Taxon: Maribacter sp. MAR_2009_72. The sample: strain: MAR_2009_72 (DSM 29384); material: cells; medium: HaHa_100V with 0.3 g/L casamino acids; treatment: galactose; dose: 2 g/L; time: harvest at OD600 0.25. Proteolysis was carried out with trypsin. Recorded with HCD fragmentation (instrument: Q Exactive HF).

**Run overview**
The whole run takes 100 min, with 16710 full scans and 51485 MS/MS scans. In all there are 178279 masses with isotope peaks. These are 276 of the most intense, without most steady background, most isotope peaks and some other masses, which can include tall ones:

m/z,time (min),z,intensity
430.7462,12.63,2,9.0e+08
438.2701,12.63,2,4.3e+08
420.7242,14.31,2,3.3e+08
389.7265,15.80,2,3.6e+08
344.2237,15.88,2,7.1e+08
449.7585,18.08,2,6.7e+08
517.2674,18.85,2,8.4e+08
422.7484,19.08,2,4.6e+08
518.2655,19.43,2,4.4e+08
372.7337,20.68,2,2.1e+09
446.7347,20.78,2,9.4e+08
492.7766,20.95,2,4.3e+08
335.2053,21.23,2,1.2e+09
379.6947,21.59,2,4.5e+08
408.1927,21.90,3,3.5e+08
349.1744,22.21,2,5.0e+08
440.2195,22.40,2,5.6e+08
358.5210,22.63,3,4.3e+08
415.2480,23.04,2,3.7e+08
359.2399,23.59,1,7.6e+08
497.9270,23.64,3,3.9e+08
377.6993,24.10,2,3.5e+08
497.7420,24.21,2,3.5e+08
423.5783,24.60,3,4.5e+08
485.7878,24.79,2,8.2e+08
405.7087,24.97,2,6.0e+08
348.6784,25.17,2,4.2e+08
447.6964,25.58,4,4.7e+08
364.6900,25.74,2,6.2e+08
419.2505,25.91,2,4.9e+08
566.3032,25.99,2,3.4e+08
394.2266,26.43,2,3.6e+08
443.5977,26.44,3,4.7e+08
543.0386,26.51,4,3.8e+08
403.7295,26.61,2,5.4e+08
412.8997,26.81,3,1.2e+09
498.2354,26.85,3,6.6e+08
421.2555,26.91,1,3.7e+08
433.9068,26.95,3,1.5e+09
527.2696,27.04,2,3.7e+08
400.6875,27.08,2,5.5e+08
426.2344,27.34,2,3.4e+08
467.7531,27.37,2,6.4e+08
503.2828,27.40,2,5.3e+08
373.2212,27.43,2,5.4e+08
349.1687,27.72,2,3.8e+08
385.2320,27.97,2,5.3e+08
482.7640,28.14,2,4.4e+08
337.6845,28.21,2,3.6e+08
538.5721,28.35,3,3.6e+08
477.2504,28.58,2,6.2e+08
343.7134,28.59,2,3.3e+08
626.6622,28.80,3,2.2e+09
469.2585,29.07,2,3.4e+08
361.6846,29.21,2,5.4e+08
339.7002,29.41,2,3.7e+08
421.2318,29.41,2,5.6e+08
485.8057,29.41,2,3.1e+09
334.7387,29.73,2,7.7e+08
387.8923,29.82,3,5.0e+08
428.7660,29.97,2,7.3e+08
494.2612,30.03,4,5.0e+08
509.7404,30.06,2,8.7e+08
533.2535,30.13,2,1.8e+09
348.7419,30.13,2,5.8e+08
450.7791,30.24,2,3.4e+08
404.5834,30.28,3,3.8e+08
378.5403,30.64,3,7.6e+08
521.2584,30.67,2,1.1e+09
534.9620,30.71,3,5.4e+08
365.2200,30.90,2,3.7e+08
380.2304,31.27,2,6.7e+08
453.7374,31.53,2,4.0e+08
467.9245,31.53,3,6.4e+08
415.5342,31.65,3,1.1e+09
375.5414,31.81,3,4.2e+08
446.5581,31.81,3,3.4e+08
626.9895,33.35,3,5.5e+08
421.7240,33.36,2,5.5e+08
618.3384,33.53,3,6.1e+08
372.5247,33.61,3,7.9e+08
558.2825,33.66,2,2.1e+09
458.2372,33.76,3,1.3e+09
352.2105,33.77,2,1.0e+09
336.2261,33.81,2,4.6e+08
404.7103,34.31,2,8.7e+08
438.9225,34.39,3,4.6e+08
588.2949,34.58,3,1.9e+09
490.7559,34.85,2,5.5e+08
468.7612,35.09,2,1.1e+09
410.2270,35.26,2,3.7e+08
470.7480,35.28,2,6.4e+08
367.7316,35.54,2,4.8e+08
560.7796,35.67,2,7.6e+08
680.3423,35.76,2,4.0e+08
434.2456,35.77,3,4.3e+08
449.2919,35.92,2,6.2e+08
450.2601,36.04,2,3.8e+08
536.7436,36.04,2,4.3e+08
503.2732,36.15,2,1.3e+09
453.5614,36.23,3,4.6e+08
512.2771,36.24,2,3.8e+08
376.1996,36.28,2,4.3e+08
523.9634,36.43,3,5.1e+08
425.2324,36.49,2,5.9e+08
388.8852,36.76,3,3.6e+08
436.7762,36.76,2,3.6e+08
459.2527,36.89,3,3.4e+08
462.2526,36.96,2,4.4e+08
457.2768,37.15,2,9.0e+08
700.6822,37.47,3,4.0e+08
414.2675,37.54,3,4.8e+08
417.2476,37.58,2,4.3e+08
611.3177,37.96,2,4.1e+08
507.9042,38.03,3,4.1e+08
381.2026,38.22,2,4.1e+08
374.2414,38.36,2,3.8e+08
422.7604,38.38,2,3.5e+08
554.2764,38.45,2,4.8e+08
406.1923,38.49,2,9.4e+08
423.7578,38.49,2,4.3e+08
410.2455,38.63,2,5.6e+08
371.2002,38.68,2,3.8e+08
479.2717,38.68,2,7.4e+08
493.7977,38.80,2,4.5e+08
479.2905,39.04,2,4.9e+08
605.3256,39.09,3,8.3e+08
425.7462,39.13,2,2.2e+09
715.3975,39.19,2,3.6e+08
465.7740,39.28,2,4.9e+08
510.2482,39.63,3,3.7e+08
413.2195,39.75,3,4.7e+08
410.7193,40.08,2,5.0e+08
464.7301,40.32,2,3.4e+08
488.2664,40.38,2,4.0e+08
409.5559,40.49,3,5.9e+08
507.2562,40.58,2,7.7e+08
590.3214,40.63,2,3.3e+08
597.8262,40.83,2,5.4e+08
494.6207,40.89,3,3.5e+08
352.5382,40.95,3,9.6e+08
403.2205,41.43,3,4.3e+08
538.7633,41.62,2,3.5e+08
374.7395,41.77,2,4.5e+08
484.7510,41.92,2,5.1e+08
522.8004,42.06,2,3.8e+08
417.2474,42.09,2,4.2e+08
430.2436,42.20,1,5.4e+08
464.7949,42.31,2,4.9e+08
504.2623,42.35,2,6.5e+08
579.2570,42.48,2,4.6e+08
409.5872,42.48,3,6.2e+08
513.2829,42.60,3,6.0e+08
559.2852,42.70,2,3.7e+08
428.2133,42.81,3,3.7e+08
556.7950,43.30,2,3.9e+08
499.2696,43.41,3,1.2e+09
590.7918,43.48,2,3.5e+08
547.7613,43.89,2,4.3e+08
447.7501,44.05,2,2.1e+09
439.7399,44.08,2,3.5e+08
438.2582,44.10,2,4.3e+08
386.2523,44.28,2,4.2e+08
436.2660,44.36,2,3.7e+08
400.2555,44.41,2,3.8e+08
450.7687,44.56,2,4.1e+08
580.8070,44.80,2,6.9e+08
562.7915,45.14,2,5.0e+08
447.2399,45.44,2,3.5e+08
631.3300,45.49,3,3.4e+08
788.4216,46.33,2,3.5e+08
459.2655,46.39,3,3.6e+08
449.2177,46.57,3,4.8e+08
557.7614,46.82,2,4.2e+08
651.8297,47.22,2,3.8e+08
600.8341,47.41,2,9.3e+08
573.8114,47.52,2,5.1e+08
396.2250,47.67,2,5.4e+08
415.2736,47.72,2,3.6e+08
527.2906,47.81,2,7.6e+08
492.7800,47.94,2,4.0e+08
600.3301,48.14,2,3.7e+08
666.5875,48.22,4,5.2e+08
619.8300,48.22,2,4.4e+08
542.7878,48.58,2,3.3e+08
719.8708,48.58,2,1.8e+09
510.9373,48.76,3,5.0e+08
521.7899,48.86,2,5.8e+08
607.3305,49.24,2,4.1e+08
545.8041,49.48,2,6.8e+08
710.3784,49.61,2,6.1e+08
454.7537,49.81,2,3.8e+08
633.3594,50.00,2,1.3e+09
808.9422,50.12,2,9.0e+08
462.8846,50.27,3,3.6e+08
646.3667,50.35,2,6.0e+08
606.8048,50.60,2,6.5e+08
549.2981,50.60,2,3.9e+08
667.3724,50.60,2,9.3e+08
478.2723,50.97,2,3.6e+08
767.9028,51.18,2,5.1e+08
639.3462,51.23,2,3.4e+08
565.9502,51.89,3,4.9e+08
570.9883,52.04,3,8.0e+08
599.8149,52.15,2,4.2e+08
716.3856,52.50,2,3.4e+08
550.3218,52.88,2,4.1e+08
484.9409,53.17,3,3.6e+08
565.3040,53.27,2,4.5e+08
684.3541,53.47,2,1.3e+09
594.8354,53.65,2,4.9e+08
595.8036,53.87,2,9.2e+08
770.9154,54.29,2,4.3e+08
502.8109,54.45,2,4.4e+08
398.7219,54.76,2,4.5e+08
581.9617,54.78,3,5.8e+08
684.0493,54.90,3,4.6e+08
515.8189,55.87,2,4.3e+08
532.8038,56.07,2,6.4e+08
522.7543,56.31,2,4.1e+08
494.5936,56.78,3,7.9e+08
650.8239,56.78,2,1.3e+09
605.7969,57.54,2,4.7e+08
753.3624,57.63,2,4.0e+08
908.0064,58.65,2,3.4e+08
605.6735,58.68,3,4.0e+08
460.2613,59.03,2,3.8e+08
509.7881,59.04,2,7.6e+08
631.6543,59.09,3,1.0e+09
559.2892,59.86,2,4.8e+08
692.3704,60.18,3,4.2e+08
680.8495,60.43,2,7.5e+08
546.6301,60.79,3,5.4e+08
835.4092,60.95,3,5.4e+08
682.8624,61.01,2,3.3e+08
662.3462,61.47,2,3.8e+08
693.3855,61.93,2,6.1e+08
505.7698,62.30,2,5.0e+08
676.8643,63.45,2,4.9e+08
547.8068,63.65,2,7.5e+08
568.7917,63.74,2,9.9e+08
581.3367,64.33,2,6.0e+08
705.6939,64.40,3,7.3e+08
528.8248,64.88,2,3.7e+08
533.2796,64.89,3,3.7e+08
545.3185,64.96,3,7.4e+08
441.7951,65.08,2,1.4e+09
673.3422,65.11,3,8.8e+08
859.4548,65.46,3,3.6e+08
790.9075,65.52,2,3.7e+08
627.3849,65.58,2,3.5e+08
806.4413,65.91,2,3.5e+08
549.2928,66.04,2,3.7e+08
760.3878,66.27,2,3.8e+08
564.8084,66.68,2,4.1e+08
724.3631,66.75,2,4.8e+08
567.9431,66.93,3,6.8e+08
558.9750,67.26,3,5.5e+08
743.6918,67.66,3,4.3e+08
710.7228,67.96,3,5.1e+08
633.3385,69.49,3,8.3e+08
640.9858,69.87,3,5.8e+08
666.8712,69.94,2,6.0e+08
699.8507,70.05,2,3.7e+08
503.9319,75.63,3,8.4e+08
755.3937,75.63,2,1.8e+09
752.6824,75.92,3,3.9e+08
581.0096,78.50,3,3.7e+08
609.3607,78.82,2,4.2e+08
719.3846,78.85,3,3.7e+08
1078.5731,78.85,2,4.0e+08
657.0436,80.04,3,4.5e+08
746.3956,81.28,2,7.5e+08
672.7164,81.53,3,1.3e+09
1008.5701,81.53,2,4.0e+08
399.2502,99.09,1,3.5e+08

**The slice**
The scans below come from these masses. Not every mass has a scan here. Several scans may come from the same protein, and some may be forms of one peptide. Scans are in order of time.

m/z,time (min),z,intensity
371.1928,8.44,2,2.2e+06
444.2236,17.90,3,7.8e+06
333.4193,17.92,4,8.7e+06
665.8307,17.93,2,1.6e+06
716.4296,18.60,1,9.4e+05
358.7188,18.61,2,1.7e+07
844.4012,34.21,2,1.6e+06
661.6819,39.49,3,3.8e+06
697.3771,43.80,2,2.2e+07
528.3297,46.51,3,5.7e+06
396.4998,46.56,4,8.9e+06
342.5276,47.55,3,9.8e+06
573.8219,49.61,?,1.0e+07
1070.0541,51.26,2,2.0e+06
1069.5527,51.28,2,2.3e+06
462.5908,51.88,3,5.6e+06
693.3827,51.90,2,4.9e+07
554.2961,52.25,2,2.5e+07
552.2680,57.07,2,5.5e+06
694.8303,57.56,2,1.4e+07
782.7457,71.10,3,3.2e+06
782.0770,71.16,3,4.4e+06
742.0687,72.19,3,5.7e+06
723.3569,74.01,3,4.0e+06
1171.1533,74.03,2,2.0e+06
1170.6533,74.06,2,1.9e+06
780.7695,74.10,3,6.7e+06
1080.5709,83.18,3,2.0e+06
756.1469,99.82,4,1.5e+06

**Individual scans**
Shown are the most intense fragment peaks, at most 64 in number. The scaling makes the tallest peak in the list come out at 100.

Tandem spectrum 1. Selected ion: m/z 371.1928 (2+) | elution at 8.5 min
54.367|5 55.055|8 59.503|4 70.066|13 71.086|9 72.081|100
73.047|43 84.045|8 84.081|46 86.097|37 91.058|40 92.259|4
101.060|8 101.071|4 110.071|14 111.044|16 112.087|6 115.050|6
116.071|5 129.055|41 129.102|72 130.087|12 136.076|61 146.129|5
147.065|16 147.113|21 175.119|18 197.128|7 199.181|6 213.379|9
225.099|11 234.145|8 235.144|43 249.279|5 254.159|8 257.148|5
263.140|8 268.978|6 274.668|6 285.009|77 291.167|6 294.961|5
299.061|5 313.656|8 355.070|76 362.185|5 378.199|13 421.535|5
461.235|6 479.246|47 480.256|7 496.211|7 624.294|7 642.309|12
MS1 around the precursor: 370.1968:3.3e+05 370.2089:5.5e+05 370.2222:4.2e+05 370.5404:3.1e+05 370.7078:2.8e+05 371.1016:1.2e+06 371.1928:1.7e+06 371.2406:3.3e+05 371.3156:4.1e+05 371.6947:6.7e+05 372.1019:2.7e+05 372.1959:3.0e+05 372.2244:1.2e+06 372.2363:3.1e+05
What it could be:
* VYTSGSK (0.99)
Fragment annotation: 72.081 (imm. V); 129.102 (y1-H2O); 136.076 (imm. Y); 479.246 (y5); 84.081 (imm. K-NH3); 235.144 (a2); 147.113 (y1); 378.199 (y4); 642.309 (y6); 130.087 (y1-NH3); 234.145 (y2); 263.140 (b2); 624.294 (y6-H2O); 461.235 (y5-H2O); 291.167 (y3); 362.185 (precursor-H2O 2+)

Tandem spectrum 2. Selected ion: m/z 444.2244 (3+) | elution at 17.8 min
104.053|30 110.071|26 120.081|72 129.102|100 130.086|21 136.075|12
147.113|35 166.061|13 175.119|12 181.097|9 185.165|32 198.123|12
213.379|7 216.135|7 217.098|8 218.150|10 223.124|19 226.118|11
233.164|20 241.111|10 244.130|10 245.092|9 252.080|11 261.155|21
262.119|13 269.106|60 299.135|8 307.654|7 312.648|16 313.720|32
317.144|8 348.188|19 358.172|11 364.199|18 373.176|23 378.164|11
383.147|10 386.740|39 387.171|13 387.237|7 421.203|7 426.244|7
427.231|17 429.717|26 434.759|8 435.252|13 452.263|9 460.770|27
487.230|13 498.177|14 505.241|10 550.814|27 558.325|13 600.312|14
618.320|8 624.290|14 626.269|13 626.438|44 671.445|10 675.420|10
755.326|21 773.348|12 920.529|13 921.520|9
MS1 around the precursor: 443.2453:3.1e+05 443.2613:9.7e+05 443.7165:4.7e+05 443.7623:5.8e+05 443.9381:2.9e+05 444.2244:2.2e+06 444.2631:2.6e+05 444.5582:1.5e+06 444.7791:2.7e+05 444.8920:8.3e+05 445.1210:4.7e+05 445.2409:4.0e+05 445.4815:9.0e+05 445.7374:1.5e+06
What it could be:
* MHNDKFIPSNK (0.99)
Fragment annotation: 129.102 (y1-H2O); 120.081 (imm. F); 269.106 (b2); 147.113 (y1); 104.053 (imm. M); 110.071 (imm. H); 755.326 (b6-H2O); 261.155 (y2); 130.086 (y1-NH3); 223.124 (y4 2+); 348.188 (y3); 427.231 (y4-H2O); 498.177 (b4); 600.312 (y10 2+); 387.171 (b6 2+); 558.325 (y5); 626.269 (b5); 358.172 (internal NDK); 378.164 (b6-H2O 2+); 244.130 (y2-NH3); 383.147 (b3); 505.241 (internal NDKF); 241.111 (a2); 299.135 (internal PSN)

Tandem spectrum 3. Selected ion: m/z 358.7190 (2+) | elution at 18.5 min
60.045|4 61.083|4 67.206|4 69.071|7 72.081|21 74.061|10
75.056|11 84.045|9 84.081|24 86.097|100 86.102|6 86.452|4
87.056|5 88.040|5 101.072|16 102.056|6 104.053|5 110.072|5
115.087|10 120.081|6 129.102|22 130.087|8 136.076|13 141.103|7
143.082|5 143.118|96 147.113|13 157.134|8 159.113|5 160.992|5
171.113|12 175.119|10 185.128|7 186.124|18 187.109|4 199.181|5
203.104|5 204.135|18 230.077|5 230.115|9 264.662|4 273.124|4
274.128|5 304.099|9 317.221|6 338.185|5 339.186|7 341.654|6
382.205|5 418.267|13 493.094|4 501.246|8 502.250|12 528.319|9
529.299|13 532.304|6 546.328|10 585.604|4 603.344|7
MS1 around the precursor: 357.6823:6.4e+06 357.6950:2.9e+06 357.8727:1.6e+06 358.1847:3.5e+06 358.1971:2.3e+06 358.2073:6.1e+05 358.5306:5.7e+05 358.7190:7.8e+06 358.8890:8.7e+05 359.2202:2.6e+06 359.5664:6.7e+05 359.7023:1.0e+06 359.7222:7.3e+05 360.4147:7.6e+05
What it could be:
* GIQTIGK (0.90)
Protein: Histidinol dehydrogenase (hisD, A0ABY0UEL8, Maribacter dokdonensis)
Fragment annotation: 86.097 (imm. L/I); 143.118 (a2); 84.081 (imm. K-NH3); 129.102 (y1-H2O); 204.135 (y2); 186.124 (y2-H2O); 101.072 (imm. Q); 529.299 (y5-NH3); 418.267 (y4); 147.113 (y1); 171.113 (b2); 546.328 (y5); 74.061 (imm. T); 230.115 (internal QT); 84.045 (imm. Q-NH3); 528.319 (y5-H2O); 130.087 (y1-NH3); 317.221 (y3); 264.662 (y5-H2O 2+); 187.109 (y2-NH3)

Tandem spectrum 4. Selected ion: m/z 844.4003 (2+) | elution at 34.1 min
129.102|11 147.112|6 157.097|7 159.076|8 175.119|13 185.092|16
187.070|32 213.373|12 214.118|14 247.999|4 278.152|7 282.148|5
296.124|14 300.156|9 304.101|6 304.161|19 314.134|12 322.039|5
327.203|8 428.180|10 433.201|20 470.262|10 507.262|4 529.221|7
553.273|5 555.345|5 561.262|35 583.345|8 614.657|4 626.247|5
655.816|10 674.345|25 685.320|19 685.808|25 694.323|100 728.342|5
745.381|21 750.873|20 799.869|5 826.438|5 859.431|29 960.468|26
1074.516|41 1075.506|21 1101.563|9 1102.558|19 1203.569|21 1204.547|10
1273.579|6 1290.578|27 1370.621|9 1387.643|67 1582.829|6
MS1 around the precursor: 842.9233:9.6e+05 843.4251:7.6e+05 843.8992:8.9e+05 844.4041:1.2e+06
What it could be:
* GELPSENTNAIQEER isolated at M+1 (0.99)
Fragment annotation: 694.323 (y12 2+); 1387.643 (y12); 1074.516 (y9); 561.262 (y4); 187.070 (b2); 859.431 (y7); 1290.578 (y11); 960.468 (y8); 674.345 (y5); 685.808 (y12-NH3 2+); 745.381 (y6); 1203.569 (y10); 750.873 (y13 2+); 433.201 (y3); 685.320 (y12-H2O 2+); 304.161 (y2); 185.092 (internal PS); 296.124 (internal PSE-H2O); 175.119 (y1); 314.134 (internal PSE); 428.180 (internal PSEN); 1370.621 (y12-NH3); 300.156 (b3); 159.076 (a2); 157.097 (internal PS-CO); 529.221 (internal PSENT); 1273.579 (y11-NH3); 282.148 (b3-H2O)

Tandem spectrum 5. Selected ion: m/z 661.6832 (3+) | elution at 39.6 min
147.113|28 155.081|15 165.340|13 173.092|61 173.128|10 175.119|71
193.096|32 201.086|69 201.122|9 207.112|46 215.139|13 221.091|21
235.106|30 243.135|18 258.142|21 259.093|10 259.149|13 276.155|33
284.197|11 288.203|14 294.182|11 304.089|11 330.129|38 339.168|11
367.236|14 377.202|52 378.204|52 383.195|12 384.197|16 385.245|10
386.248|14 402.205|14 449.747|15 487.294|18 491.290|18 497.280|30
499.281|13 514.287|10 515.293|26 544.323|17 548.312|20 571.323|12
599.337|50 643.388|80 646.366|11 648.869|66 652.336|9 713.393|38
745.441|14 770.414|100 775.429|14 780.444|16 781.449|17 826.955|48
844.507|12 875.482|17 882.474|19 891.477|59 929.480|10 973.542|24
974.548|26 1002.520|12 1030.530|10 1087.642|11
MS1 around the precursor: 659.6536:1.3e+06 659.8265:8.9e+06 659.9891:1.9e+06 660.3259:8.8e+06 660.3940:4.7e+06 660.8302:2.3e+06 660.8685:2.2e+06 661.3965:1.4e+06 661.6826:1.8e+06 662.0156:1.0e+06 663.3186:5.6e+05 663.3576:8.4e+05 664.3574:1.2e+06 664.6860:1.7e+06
What it could be:
* AEELNEVTVVGNRPAVER isolated at M+1 (0.99)
Fragment annotation: 770.414 (y14 2+); 175.119 (y1); 201.086 (b2); 648.869 (y12 2+); 173.092 (a2); 891.477 (y16 2+); 599.337 (y11 2+); 826.955 (y15 2+); 713.393 (y13 2+); 330.129 (b3); 882.474 (y16-H2O 2+); 243.135 (internal EL); 449.747 (y8 2+); 215.139 (internal EL-CO); 499.281 (y9 2+); 571.323 (y5); 173.128 (internal VT-CO); 259.093 (internal EE); 201.122 (internal VT)

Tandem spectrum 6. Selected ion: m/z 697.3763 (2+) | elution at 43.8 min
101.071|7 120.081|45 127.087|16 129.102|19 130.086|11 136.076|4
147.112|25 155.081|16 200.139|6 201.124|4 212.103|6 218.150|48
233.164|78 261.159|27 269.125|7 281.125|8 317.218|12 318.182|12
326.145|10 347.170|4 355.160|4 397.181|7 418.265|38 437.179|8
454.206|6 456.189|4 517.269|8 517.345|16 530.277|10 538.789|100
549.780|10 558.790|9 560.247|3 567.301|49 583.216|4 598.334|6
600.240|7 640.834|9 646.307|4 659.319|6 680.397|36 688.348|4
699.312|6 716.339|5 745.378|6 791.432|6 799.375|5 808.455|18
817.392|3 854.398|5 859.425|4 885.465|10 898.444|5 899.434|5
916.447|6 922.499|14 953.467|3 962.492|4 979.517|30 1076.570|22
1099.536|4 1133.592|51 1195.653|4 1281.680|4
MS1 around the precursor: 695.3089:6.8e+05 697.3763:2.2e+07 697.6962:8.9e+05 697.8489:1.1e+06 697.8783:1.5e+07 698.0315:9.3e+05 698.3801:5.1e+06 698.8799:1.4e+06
What it could be:
* IFGPGNQYVTVAK (0.99)
Protein: Histidinol dehydrogenase (hisD, A0ABY0UEL8, Maribacter dokdonensis)
Fragment annotation: 538.789 (y10 2+); 233.164 (a2); 1133.592 (y11); 567.301 (y11 2+); 218.150 (y2); 120.081 (imm. F); 418.265 (y4); 680.397 (y6); 979.517 (y9); 261.159 (b2); 147.112 (y1); 1076.570 (y10); 129.102 (y1-H2O); 808.455 (y7); 155.081 (internal GP); 127.087 (internal GP-CO); 922.499 (y8); 317.218 (y3); 318.182 (b3); 130.086 (y1-NH3); 530.277 (y10-NH3 2+); 326.145 (internal GPGN); 640.834 (y12 2+); 558.790 (y11-NH3 2+); 397.181 (internal PGNQ); 269.125 (internal PGN); 101.071 (imm. Q); 200.139 (y2-H2O); 212.103 (internal GPG); 791.432 (y7-NH3); 962.492 (y9-NH3); 201.124 (y2-NH3); 136.076 (imm. Y); 560.247 (internal PGNQY)

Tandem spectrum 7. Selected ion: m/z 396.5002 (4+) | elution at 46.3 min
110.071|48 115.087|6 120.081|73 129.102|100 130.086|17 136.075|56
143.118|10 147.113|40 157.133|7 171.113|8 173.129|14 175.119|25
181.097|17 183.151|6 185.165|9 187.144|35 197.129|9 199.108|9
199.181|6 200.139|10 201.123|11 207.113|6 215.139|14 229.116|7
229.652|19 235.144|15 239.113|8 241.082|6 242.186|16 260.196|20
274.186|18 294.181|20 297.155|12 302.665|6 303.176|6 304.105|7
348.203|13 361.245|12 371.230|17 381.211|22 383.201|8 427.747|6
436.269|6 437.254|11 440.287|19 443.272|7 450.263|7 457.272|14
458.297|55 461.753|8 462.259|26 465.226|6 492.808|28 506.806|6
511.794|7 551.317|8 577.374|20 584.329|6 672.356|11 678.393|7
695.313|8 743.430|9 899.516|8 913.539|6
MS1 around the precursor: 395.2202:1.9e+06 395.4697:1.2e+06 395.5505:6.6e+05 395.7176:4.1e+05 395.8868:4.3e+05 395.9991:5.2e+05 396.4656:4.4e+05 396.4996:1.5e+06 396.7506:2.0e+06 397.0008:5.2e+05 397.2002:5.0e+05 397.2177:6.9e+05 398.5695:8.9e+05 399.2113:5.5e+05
What it could be:
* IKVSEKDLVLPTLK (0.99)
Fragment annotation: 129.102 (y1-H2O); 458.297 (y4); 147.113 (y1); 260.196 (y2); 440.287 (y4-H2O); 229.652 (y4 2+); 130.086 (y1-NH3); 242.186 (b2); 457.272 (b8 2+); 361.245 (y3); 913.539 (b8); 506.806 (b9 2+)

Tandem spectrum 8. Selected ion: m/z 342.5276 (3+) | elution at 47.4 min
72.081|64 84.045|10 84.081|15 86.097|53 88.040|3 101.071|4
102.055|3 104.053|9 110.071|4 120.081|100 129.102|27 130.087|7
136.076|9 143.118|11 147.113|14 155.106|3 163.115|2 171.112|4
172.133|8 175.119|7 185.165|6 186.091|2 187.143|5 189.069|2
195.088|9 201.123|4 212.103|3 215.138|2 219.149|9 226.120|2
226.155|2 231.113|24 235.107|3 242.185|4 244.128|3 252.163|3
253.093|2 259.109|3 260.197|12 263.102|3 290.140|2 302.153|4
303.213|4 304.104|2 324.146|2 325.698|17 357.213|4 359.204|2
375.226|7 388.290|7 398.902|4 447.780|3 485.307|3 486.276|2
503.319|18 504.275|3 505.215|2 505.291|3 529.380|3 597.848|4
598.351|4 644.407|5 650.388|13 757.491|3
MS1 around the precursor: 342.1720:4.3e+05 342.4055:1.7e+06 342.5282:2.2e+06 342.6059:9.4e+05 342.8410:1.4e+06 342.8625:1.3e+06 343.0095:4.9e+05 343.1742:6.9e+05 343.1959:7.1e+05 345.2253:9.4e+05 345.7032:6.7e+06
What it could be:
* EFVFDKLK (0.99)
Fragment annotation: 120.081 (imm. F); 72.081 (imm. V); 86.097 (imm. L/I); 129.102 (y1-H2O); 503.319 (y4); 325.698 (y5 2+); 84.081 (imm. K-NH3); 147.113 (y1); 650.388 (y5); 260.197 (y2); 84.045 (imm. E-H2O); 388.290 (y3); 130.087 (y1-NH3); 242.185 (y2-H2O); 357.213 (internal DKL); 252.163 (y4 2+); 263.102 (internal FD); 485.307 (y4-H2O); 259.109 (b2-H2O); 235.107 (internal FD-CO); 244.128 (internal DK); 88.040 (imm. D); 102.055 (a1)

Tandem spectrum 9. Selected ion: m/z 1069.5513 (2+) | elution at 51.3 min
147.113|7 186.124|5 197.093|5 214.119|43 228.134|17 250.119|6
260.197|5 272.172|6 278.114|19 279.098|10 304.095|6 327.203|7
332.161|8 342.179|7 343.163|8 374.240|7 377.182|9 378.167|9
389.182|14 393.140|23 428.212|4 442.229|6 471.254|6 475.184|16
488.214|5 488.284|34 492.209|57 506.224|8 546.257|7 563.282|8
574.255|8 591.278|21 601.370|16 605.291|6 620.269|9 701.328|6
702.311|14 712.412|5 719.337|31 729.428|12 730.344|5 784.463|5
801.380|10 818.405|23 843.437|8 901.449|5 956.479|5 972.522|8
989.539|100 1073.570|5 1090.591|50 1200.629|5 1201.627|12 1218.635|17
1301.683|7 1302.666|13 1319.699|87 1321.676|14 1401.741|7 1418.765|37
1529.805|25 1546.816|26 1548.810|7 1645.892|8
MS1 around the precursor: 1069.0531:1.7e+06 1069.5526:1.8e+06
What it could be:
* VNYDVQVTQTPYQINNIK isolated at M+1 (0.99)
Fragment annotation: 989.539 (y8); 1319.699 (y11); 492.209 (b4); 1090.591 (y9); 214.119 (b2); 1418.765 (y12); 488.284 (y4); 719.337 (b6); 1546.816 (y13); 1529.805 (y13-NH3); 818.405 (b7); 393.140 (internal NYD); 591.278 (b5); 278.114 (internal NY); 228.134 (internal VQ); 475.184 (b4-NH3); 601.370 (y5); 389.182 (internal PYQ); 702.311 (b6-NH3); 1302.666 (y11-NH3); 1201.627 (y10-NH3); 729.428 (y6); 801.380 (b7-NH3); 279.098 (internal YD); 377.182 (b3); 378.167 (internal YDV); 574.255 (b5-NH3); 563.282 (a5); 343.163 (internal DVQ); 1645.892 (y14); 506.224 (internal YDVQ); 972.522 (y8-NH3); 1301.683 (y11-H2O); 374.240 (y3); 327.203 (internal VQV); 1401.741 (y12-NH3); 342.179 (internal INN); 147.113 (y1); 442.229 (internal DVQV); 701.328 (b6-H2O); 250.119 (internal NY-CO); 471.254 (y4-NH3); 197.093 (b2-NH3); 1200.629 (y10-H2O); 1073.570 (y9-NH3); 260.197 (y2); 901.449 (b8-H2O); 186.124 (a2); 428.212 (internal TQTP)

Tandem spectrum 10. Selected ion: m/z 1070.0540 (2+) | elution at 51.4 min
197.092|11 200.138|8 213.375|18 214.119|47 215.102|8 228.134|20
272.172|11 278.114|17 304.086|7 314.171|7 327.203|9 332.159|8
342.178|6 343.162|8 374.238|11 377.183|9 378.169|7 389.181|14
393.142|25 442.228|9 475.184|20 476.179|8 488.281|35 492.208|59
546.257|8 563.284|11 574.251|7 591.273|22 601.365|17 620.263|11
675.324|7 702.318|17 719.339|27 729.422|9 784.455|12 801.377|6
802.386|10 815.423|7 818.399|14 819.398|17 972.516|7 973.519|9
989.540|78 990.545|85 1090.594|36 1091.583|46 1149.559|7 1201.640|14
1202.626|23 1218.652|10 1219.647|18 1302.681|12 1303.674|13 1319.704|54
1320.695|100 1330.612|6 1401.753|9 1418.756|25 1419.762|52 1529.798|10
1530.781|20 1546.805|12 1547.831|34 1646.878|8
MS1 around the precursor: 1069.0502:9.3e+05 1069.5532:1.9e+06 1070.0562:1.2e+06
What it could be:
* VNYDVQVTQTPYQINNIK isolated at M+2 (0.98)
Fragment annotation: 990.545 (y8 13C); 989.540 (y8); 492.208 (b4); 1319.704 (y11); 1419.762 (y12 13C); 214.119 (b2); 1090.594 (y9); 488.281 (y4); 719.339 (b6); 393.142 (internal NYD); 1418.756 (y12); 591.273 (b5); 228.134 (internal VQ); 475.184 (b4-NH3); 1219.647 (y10 13C); 702.318 (b6-NH3); 819.398 (b7 13C); 278.114 (internal NY); 601.365 (y5); 818.399 (b7); 389.181 (internal PYQ); 1201.640 (y10-NH3); 1303.674 (y11-NH3 13C); 1546.805 (y13); 1302.681 (y11-NH3); 197.092 (b2-NH3); 563.284 (a5); 374.238 (y3); 1218.652 (y10); 1529.798 (y13-NH3); 802.386 (b7-NH3 13C); 327.203 (internal VQV); 729.422 (y6); 973.519 (y8-NH3 13C); 1401.753 (y12-NH3); 442.228 (internal DVQV); 377.183 (b3); 343.162 (internal DVQ); 215.102 (internal DV); 200.138 (internal VQ-CO); 972.516 (y8-NH3); 574.251 (b5-NH3); 801.377 (b7-NH3); 342.178 (internal INN)

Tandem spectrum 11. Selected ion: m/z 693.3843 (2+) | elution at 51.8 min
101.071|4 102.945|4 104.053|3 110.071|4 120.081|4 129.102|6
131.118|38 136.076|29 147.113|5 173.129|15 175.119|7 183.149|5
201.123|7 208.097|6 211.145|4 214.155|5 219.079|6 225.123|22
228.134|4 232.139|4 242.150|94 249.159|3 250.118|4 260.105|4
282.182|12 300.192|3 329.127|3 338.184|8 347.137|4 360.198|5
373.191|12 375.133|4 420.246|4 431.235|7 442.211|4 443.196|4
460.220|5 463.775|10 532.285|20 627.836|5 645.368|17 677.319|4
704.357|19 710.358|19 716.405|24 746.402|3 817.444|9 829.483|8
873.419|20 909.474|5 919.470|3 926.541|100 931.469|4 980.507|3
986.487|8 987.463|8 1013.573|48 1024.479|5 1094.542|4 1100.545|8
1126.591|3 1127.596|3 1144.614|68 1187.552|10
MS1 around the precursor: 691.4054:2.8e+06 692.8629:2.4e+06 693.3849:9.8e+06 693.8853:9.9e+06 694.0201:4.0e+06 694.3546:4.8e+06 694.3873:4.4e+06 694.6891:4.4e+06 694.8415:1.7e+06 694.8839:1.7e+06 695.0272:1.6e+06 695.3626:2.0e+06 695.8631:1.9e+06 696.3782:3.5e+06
What it could be:
* LQMSPLALTAQGR (0.99)
Fragment annotation: 926.541 (y9); 242.150 (b2); 1144.614 (y11); 1013.573 (y10); 716.405 (y7); 225.123 (b2-NH3); 532.285 (y5); 645.368 (y6); 282.182 (internal PLA); 373.191 (b3); 463.775 (y9 2+); 829.483 (y8); 175.119 (y1); 431.235 (y4); 219.079 (internal MS); 183.149 (internal PL-CO); 460.220 (b4); 214.155 (a2); 627.836 (y12-H2O 2+); 360.198 (y3); 232.139 (y2); 260.105 (internal QM); 211.145 (internal PL); 101.071 (imm. Q); 347.137 (internal QMS); 443.196 (b4-NH3); 442.211 (b4-H2O); 329.127 (internal QMS-H2O); 1127.596 (y11-NH3); 104.053 (imm. M)
Probably mixed in: RPNNLDYINYISNENIK (3+, m/z 694.02): 147.113 (y1); 704.357 (y6); 710.358 (b6); 817.444 (y7); 873.419 (b7); 980.507 (y8); 1094.542 (y9); 1100.545 (b9)

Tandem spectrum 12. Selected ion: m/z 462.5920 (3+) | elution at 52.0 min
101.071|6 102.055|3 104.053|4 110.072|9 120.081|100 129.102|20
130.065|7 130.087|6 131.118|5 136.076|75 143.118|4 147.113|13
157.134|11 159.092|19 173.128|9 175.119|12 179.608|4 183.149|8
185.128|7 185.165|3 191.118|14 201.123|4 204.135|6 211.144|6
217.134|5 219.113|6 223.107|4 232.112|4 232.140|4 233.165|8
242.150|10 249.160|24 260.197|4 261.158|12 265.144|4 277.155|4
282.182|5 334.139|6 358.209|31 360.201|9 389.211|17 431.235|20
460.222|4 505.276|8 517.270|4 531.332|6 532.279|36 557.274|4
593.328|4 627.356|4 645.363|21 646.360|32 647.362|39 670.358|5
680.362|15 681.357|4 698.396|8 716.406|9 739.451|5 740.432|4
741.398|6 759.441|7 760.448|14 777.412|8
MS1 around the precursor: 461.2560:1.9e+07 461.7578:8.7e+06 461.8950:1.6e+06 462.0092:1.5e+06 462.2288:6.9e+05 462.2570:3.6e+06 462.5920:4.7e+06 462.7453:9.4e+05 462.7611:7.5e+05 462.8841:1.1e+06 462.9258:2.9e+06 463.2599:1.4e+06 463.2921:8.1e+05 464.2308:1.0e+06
Same neutral mass as scan 11, at another charge and at about the same time. Shared peaks include scan 11's b4, y1, y2, y3, y4, y5, y6 and y7.
What it could be:
* LQMSPLALTAQGR (0.99)
Fragment annotation: 532.279 (y5); 645.363 (y6); 431.235 (y4); 175.119 (y1); 242.150 (b2); 716.406 (y7); 360.201 (y3); 698.396 (y7-H2O); 101.071 (imm. Q); 741.398 (b7); 670.358 (b6); 282.182 (internal PLA); 460.222 (b4); 104.053 (imm. M); 627.356 (y6-H2O); 232.140 (y2); 557.274 (b5)

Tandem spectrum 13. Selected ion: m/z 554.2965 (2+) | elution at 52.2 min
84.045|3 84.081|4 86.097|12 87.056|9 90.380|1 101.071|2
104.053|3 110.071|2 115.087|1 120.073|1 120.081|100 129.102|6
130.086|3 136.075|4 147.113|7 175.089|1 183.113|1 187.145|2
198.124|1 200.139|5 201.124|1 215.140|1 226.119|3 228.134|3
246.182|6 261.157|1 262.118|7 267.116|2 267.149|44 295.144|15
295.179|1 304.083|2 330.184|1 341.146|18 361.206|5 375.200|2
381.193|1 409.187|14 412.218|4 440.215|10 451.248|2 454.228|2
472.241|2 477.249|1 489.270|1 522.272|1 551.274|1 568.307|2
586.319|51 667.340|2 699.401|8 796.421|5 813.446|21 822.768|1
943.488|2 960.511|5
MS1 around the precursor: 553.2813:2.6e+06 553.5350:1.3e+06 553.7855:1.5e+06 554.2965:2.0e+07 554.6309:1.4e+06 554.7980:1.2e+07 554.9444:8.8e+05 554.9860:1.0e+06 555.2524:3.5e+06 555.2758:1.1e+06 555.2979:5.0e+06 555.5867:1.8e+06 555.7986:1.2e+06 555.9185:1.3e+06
What it could be:
* FFNLPQDVK (0.99)
Fragment annotation: 120.081 (imm. F); 586.319 (y5); 267.149 (a2); 813.446 (y7); 341.146 (internal PQD); 295.144 (b2); 409.187 (b3); 86.097 (imm. L/I); 440.215 (internal PQDV); 87.056 (imm. N); 699.401 (y6); 262.118 (internal FN); 147.113 (y1); 246.182 (y2); 129.102 (y1-H2O); 361.206 (y3); 960.511 (y8); 796.421 (y7-NH3); 200.139 (internal NL-CO); 84.081 (imm. K-NH3); 226.119 (internal PQ); 228.134 (internal NL); 130.086 (y1-NH3); 84.045 (imm. Q-NH3); 568.307 (y5-H2O); 454.228 (internal LPQD); 472.241 (y4-NH3); 943.488 (y8-NH3); 101.071 (imm. Q); 375.200 (internal FNL); 489.270 (y4); 522.272 (b4); 198.124 (internal PQ-CO); 381.193 (a3)

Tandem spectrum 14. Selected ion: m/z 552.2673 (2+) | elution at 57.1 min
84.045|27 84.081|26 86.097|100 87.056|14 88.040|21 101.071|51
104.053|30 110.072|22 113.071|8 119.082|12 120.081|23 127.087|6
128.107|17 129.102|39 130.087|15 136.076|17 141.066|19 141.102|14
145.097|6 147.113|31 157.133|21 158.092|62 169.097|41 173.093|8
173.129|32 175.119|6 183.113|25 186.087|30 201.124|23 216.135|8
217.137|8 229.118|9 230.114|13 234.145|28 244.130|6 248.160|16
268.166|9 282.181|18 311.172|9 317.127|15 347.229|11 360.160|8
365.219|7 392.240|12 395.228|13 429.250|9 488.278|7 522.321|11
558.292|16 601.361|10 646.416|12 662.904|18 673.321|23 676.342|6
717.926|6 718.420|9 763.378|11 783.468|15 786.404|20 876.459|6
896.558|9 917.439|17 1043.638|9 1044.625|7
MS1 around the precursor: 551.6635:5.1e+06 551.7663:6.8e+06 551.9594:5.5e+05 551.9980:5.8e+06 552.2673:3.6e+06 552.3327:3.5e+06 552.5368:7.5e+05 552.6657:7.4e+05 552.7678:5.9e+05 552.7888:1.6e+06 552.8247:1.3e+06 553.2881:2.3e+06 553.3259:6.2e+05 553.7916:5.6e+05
What it could be:
* NAMIDYFTK isolated at M+1 (0.99)
Fragment annotation: 86.097 (imm. L/I); 158.092 (a2); 129.102 (y1-H2O); 147.113 (y1); 186.087 (b2); 104.053 (imm. M); 84.081 (imm. K-NH3); 120.081 (imm. F); 673.321 (y5); 88.040 (imm. D); 786.404 (y6); 136.076 (imm. Y); 917.439 (y7); 248.160 (y2); 558.292 (y4); 130.087 (y1-NH3); 317.127 (b3); 87.056 (a1); 395.228 (y3); 360.160 (internal MID)

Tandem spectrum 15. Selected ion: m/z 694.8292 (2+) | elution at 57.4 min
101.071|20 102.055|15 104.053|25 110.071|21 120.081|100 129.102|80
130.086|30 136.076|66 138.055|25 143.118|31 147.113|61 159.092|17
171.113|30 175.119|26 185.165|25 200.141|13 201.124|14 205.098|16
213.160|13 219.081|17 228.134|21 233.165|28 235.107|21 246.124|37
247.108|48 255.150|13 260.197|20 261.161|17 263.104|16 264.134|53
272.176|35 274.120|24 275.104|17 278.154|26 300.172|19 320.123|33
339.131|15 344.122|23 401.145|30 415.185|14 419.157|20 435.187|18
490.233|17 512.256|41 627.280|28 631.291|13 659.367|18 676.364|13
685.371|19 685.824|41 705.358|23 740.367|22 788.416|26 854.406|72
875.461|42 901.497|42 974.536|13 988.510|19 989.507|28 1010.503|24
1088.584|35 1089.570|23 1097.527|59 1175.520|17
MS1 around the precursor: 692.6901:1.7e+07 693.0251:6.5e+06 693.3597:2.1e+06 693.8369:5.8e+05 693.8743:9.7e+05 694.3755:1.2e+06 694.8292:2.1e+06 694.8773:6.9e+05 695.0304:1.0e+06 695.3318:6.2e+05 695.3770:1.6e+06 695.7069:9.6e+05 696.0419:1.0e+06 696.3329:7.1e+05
What it could be:
* QYSGVNLDSFMK (0.99)
Protein: Histidinol dehydrogenase (hisD, A0ABY0UEL8, Maribacter dokdonensis)
Fragment annotation: 120.081 (imm. F); 129.102 (y1-H2O); 854.406 (y7); 136.076 (imm. Y); 147.113 (y1); 1097.527 (y10); 264.134 (a2); 512.256 (y4); 685.824 (precursor-H2O 2+); 130.086 (y1-NH3); 627.280 (y5); 278.154 (y2); 104.053 (imm. M); 274.120 (b2-H2O); 1010.503 (y9); 740.367 (y6); 228.134 (internal NL); 235.107 (internal SF); 101.071 (a1); 419.157 (b4-NH3); 275.104 (b2-NH3); 200.141 (internal NL-CO); 631.291 (b6-H2O)

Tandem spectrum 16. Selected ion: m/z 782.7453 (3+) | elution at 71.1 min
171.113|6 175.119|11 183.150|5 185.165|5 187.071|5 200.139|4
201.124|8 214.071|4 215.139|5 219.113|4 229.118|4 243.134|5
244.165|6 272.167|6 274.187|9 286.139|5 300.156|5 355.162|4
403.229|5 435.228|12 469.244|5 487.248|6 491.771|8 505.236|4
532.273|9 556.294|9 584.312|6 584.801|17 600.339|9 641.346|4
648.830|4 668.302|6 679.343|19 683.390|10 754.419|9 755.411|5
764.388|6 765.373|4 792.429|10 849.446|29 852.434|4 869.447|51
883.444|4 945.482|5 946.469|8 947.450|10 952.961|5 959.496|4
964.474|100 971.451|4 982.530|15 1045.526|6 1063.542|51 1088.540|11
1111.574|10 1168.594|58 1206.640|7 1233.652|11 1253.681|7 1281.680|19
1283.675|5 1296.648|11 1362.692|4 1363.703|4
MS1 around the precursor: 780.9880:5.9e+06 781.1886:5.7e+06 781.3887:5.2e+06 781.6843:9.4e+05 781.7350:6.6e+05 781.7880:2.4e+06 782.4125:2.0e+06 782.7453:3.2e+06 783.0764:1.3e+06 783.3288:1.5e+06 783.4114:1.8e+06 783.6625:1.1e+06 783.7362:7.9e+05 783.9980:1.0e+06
What it could be:
* RPTQTVADIEGLVN(deam)GIFEDIR isolated at M+2 (0.90)
Protein: Histidinol dehydrogenase (hisD, A0ABY0UEL8, Maribacter dokdonensis)
Fragment annotation: 964.474 (y8); 1168.594 (b11); 1063.542 (y9); 869.447 (b8); 849.446 (y7); 1281.680 (b12); 679.343 (y5); 584.801 (b11 2+); 982.530 (b9); 435.228 (b8 2+); 1233.652 (y11); 175.119 (y1); 683.390 (b6); 1111.574 (b10); 947.450 (y8-NH3); 792.429 (y6); 556.294 (b10 2+); 532.273 (y4); 754.419 (b7); 201.124 (internal TV); 946.469 (y8-H2O); 491.771 (b9 2+); 1253.681 (a12); 171.113 (internal VA); 584.312 (b5); 1045.526 (y9-H2O); 215.139 (internal IE-CO); 300.156 (internal ADI); 243.134 (internal IE); 187.071 (internal AD); 286.139 (internal VAD); 403.229 (y3); 1363.703 (y12 13C); 229.118 (internal DI); 1362.692 (y12); 641.346 (b12 2+)

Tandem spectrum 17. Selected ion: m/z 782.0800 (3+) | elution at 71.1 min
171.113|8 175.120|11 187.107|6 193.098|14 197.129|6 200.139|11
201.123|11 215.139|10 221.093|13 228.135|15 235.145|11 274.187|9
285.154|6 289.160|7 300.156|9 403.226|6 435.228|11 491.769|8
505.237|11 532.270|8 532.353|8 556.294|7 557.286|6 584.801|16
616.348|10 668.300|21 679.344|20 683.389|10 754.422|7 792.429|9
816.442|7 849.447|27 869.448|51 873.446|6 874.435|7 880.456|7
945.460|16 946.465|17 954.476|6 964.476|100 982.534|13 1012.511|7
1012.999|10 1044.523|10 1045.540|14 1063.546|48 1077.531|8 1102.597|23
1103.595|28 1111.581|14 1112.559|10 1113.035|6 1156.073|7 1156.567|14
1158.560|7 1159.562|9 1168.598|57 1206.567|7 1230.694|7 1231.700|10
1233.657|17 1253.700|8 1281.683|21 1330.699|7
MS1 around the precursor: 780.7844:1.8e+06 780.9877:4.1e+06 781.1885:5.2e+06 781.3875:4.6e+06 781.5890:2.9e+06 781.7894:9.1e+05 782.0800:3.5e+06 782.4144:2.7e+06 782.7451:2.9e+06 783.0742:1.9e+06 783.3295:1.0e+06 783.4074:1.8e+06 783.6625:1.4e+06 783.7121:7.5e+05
What it could be:
* RPTQTVADIEGLVN(deam)GIFEDIR (0.99)
Protein: Histidinol dehydrogenase (hisD, A0ABY0UEL8, Maribacter dokdonensis)
Fragment annotation: 964.476 (y8); 1168.598 (b11); 869.448 (b8); 1063.546 (y9); 849.447 (y7); 1281.683 (b12); 679.344 (y5); 946.465 (y8-H2O); 1233.657 (y11); 584.801 (b11 2+); 1111.581 (b10); 1045.540 (y9-H2O); 982.534 (b9); 435.228 (b8 2+); 201.123 (internal TV); 175.120 (y1); 683.389 (b6); 792.429 (y6); 300.156 (internal ADI); 532.270 (y4); 171.113 (internal VA); 491.769 (b9 2+); 754.422 (b7); 556.294 (b10 2+); 403.226 (y3)

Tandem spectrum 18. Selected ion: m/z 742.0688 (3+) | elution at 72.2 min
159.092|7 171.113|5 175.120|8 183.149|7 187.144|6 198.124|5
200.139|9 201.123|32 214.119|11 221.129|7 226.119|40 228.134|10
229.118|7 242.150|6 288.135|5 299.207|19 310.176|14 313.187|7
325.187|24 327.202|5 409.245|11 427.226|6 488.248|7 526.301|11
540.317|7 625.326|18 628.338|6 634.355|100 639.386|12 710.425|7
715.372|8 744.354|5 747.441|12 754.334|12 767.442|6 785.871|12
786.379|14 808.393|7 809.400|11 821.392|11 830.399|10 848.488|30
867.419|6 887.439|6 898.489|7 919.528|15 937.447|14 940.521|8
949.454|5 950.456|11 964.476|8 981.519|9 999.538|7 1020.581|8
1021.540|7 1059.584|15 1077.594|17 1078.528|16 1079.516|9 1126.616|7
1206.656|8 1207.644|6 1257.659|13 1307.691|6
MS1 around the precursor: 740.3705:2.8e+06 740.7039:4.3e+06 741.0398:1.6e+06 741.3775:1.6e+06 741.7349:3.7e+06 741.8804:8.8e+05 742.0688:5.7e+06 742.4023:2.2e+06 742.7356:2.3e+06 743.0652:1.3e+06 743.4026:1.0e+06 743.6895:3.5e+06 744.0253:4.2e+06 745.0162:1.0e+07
What it could be:
* VGGIQAIAGMTFGTATIPQVYK isolated at M+1 (0.99)
Protein: Histidinol dehydrogenase (hisD, A0ABY0UEL8, Maribacter dokdonensis)
Fragment annotation: 634.355 (y5); 226.119 (internal PQ); 848.488 (y7); 325.187 (internal PQV); 299.207 (a4); 1077.594 (y10); 1059.584 (y10-H2O); 919.528 (y8); 310.176 (y2); 747.441 (y6); 639.386 (b7); 214.119 (b3); 526.301 (b6); 409.245 (y3); 228.134 (internal QV); 981.519 (b11-H2O); 200.139 (internal QV-CO); 1206.656 (y11-H2O); 1020.581 (y9); 999.538 (b11); 898.489 (b10); 313.187 (internal IQA); 488.248 (internal PQVY); 710.425 (b8); 1307.691 (y12-H2O); 767.442 (b9); 1207.644 (y11-NH3); 242.150 (internal IQ); 327.202 (b4); 198.124 (internal PQ-CO); 171.113 (internal GI)

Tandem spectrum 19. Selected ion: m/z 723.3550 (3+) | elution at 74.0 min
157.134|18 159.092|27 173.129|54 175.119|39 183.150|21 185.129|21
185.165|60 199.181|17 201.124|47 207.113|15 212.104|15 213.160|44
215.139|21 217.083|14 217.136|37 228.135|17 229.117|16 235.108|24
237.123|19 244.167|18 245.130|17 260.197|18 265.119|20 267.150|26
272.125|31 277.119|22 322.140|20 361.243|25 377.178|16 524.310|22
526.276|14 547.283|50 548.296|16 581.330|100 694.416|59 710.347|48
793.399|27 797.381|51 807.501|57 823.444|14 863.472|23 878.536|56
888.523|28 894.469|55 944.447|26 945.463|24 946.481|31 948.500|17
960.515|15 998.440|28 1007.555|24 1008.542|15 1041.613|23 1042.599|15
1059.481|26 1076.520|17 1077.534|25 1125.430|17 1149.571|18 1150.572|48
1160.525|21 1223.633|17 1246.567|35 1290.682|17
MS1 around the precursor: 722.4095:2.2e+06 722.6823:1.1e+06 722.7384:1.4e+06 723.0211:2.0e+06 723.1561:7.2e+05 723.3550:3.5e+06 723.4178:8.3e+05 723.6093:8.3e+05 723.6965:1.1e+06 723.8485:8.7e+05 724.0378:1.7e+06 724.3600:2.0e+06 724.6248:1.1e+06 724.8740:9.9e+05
What it could be:
* AAEFMSSNTDAYALLGYTLK isolated at M+2 (0.90)
Fragment annotation: 581.330 (y5); 694.416 (y6); 807.501 (y7); 878.536 (y8); 272.125 (b3); 361.243 (y3); 1041.613 (y9); 524.310 (y4); 322.140 (internal GYT); 260.197 (y2)
Probably mixed in: LTGLHETAAITDFSYGISDR (3+, m/z 723.03): 175.119 (y1); 215.139 (b2); 377.178 (y3); 547.283 (y5); 710.347 (y6); 797.381 (y7); 894.469 (b9); 944.447 (y8); 1007.555 (b10); 1059.481 (y9); 1160.525 (y10); 1223.633 (b12)

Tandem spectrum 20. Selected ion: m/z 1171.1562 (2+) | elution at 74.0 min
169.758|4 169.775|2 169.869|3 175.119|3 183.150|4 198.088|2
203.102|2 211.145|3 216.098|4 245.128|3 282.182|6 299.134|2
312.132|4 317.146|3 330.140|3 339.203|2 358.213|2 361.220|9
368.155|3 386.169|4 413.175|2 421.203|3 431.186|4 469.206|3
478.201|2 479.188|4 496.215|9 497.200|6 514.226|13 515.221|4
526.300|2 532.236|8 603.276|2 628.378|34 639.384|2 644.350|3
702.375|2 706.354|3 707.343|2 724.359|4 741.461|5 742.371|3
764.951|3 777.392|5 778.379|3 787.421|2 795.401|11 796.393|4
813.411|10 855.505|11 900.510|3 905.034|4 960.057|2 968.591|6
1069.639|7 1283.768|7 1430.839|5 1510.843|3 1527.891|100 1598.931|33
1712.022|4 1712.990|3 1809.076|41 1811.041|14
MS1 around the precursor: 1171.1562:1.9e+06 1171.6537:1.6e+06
What it could be:
* TTGGSQPIAPFITTLNIPAVSVR isolated at M+1 (0.99)
Fragment annotation: 1527.891 (y14); 1809.076 (y17); 628.378 (y6); 1598.931 (y15); 514.226 (b6-H2O); 855.505 (y8); 795.401 (b9-H2O); 813.411 (b9); 361.220 (y3); 532.236 (b6); 1283.768 (y12); 1069.639 (y10); 968.591 (y9); 282.182 (internal PIA); 741.461 (y7); 1430.839 (y13); 724.359 (b8-H2O); 905.034 (y17 2+); 1712.022 (y16); 183.150 (internal PI-CO); 386.169 (b5-H2O); 796.393 (b9-NH3); 216.098 (internal SQ); 211.145 (internal PI); 742.371 (b8); 175.119 (y1); 317.146 (b4); 330.140 (internal GGSQ); 245.128 (internal PF); 639.384 (internal PIAPFI); 198.088 (internal SQ-H2O); 299.134 (b4-H2O); 339.203 (internal QPI); 960.057 (y18-H2O 2+); 358.213 (internal PFI); 203.102 (b2); 526.300 (internal PIAPF)

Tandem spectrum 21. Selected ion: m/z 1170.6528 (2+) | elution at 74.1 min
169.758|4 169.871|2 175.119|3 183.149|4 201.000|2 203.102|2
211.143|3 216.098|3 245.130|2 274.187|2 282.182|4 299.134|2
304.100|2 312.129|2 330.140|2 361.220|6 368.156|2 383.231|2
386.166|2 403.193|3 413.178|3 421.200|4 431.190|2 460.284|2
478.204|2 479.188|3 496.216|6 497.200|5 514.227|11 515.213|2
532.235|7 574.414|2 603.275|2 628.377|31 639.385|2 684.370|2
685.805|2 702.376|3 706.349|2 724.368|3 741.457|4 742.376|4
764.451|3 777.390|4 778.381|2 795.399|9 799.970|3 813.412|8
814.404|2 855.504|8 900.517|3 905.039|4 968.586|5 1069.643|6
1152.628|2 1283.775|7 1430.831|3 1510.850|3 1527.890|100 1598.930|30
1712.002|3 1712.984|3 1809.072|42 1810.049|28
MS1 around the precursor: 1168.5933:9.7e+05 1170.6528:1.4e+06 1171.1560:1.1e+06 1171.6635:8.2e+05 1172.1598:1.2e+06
What it could be:
* TTGGSQPIAPFITTLNIPAVSVR (0.99)
Fragment annotation: 1527.890 (y14); 1809.072 (y17); 628.377 (y6); 1598.930 (y15); 514.227 (b6-H2O); 795.399 (b9-H2O); 855.504 (y8); 813.412 (b9); 532.235 (b6); 1283.775 (y12); 1069.643 (y10); 361.220 (y3); 968.586 (y9); 741.457 (y7); 183.149 (internal PI-CO); 282.182 (internal PIA); 905.039 (y17 2+); 742.376 (b8); 175.119 (y1); 1712.002 (y16); 764.451 (y14 2+); 1430.831 (y13); 211.143 (internal PI); 799.970 (y15 2+); 1510.850 (y14-NH3); 216.098 (internal SQ); 724.368 (b8-H2O); 639.385 (internal PIAPFI); 386.166 (b5-H2O); 460.284 (y4); 330.140 (internal GGSQ); 515.213 (b6-NH3); 245.130 (internal PF); 274.187 (y2); 299.134 (b4-H2O); 203.102 (b2); 1152.628 (b12-H2O)

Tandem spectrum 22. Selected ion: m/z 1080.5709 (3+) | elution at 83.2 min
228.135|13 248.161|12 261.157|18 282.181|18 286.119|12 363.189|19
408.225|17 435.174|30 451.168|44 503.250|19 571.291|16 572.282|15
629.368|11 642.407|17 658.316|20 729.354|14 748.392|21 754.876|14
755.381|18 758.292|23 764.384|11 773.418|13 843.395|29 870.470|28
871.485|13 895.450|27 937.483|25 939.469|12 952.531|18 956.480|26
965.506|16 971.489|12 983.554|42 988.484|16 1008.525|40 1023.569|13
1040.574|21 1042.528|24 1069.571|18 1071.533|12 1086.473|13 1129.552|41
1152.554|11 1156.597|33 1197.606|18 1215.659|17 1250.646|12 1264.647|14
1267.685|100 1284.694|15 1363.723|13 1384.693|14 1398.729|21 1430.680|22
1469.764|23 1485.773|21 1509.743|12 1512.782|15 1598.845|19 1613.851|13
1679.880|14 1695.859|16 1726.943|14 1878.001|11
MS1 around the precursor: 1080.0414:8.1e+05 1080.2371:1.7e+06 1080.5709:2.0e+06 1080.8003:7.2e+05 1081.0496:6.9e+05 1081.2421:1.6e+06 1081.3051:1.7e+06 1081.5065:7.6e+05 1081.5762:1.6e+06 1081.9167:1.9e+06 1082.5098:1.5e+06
What it could be:
* KMGIGVSYTPYLESIITDISLLNASYFNK isolated at M+2 (0.98)
Fragment annotation: 1156.597 (y10); 843.395 (y7); 956.480 (y8); 937.483 (b9); 1485.773 (y13); 658.316 (y5); 503.250 (internal PYLE); 1598.845 (y14); 755.381 (b14-NH3 2+); 261.157 (y2); 1197.606 (b11); 1069.571 (y9); 408.225 (y3); 571.291 (y4); 729.354 (y6); 1384.693 (y12); 754.876 (b14-H2O 2+); 228.135 (internal GIG); 1509.743 (b14-NH3); 939.469 (y8-NH3)

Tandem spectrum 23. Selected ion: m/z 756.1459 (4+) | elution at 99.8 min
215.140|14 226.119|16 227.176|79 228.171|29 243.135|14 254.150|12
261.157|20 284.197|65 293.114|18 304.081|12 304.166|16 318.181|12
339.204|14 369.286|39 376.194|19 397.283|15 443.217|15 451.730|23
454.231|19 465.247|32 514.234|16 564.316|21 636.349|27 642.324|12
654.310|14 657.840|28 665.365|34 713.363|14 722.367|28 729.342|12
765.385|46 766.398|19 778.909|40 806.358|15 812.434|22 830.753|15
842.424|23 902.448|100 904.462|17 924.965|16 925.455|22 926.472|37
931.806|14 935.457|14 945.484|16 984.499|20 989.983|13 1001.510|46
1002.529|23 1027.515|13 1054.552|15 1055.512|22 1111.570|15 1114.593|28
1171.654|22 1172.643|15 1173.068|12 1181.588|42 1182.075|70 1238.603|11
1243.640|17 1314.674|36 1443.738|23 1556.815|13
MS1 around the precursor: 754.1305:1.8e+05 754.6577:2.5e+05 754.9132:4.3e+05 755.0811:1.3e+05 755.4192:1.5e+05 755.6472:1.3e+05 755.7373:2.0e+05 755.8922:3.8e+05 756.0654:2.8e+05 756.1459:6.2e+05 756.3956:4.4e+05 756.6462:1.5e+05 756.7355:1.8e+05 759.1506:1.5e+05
What it could be:
* LLGFVKPGVMEYEIEAELVHEFISNR isolated at M+2 (0.99)
Fragment annotation: 902.448 (y7); 227.176 (b2); 284.197 (b3); 1001.510 (y8); 765.385 (y6); 1181.588 (y20 2+); 778.909 (y13 2+); 1314.674 (y11); 228.171 (internal VK); 722.367 (y12 2+); 657.840 (y11 2+); 1114.593 (y9); 636.349 (y5); 1443.738 (y12); 451.730 (y7 2+); 1171.654 (b11); 984.499 (y8-NH3); 376.194 (y3); 293.114 (internal EY); 1243.640 (y10); 304.166 (internal GFV); 514.234 (internal PGVME); 924.965 (y15 2+); 443.217 (y7-NH3 2+); 830.753 (y21 3+); 713.363 (y12-H2O 2+); 243.135 (internal EI); 931.806 (y24 3+); 215.140 (internal EI-CO); 1556.815 (y13); 1173.068 (y20-NH3 2+); 254.150 (internal PGV); 318.181 (internal LGF)

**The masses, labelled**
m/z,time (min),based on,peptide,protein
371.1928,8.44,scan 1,VYTSGSK,-
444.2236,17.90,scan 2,MHNDKFIPSNK,-
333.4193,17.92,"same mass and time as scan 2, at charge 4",MHNDKFIPSNK,-
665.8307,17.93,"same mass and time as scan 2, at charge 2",MHNDKFIPSNK,-
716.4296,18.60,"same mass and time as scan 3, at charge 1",GIQTIGK,hisD
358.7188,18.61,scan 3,GIQTIGK,hisD
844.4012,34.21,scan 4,GELPSENTNAIQEER isolated at M+1,-
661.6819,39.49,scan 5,AEELNEVTVVGNRPAVER isolated at M+1,-
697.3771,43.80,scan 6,IFGPGNQYVTVAK,hisD
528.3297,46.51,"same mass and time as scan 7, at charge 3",IKVSEKDLVLPTLK,-
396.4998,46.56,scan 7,IKVSEKDLVLPTLK,-
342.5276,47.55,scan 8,EFVFDKLK,-
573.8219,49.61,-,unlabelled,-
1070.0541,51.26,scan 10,VNYDVQVTQTPYQINNIK isolated at M+2,-
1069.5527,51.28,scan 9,VNYDVQVTQTPYQINNIK isolated at M+1,-
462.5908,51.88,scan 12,LQMSPLALTAQGR,-
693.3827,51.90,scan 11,LQMSPLALTAQGR,-
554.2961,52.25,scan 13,FFNLPQDVK,-
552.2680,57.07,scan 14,NAMIDYFTK isolated at M+1,-
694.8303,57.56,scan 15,QYSGVNLDSFMK,hisD
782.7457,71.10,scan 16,RPTQTVADIEGLVN(deam)GIFEDIR isolated at M+2,hisD
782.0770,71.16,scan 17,RPTQTVADIEGLVN(deam)GIFEDIR,hisD
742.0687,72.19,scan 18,VGGIQAIAGMTFGTATIPQVYK isolated at M+1,hisD
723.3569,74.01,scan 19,AAEFMSSNTDAYALLGYTLK isolated at M+2,-
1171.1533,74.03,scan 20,TTGGSQPIAPFITTLNIPAVSVR isolated at M+1,-
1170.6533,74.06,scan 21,TTGGSQPIAPFITTLNIPAVSVR,-
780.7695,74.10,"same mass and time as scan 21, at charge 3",TTGGSQPIAPFITTLNIPAVSVR,-
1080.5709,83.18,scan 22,KMGIGVSYTPYLESIITDISLLNASYFNK isolated at M+2,-
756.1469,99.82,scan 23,LLGFVKPGVMEYEIEAELVHEFISNR isolated at M+2,-

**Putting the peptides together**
- Scans 3, 6, 15, 16, 17 and 18: 5 peptides of Histidinol dehydrogenase (hisD, A0ABY0UEL8, Maribacter dokdonensis). These scans cover residues 18-38, 182-216, 373-384 and 395-401 of its 427 residues.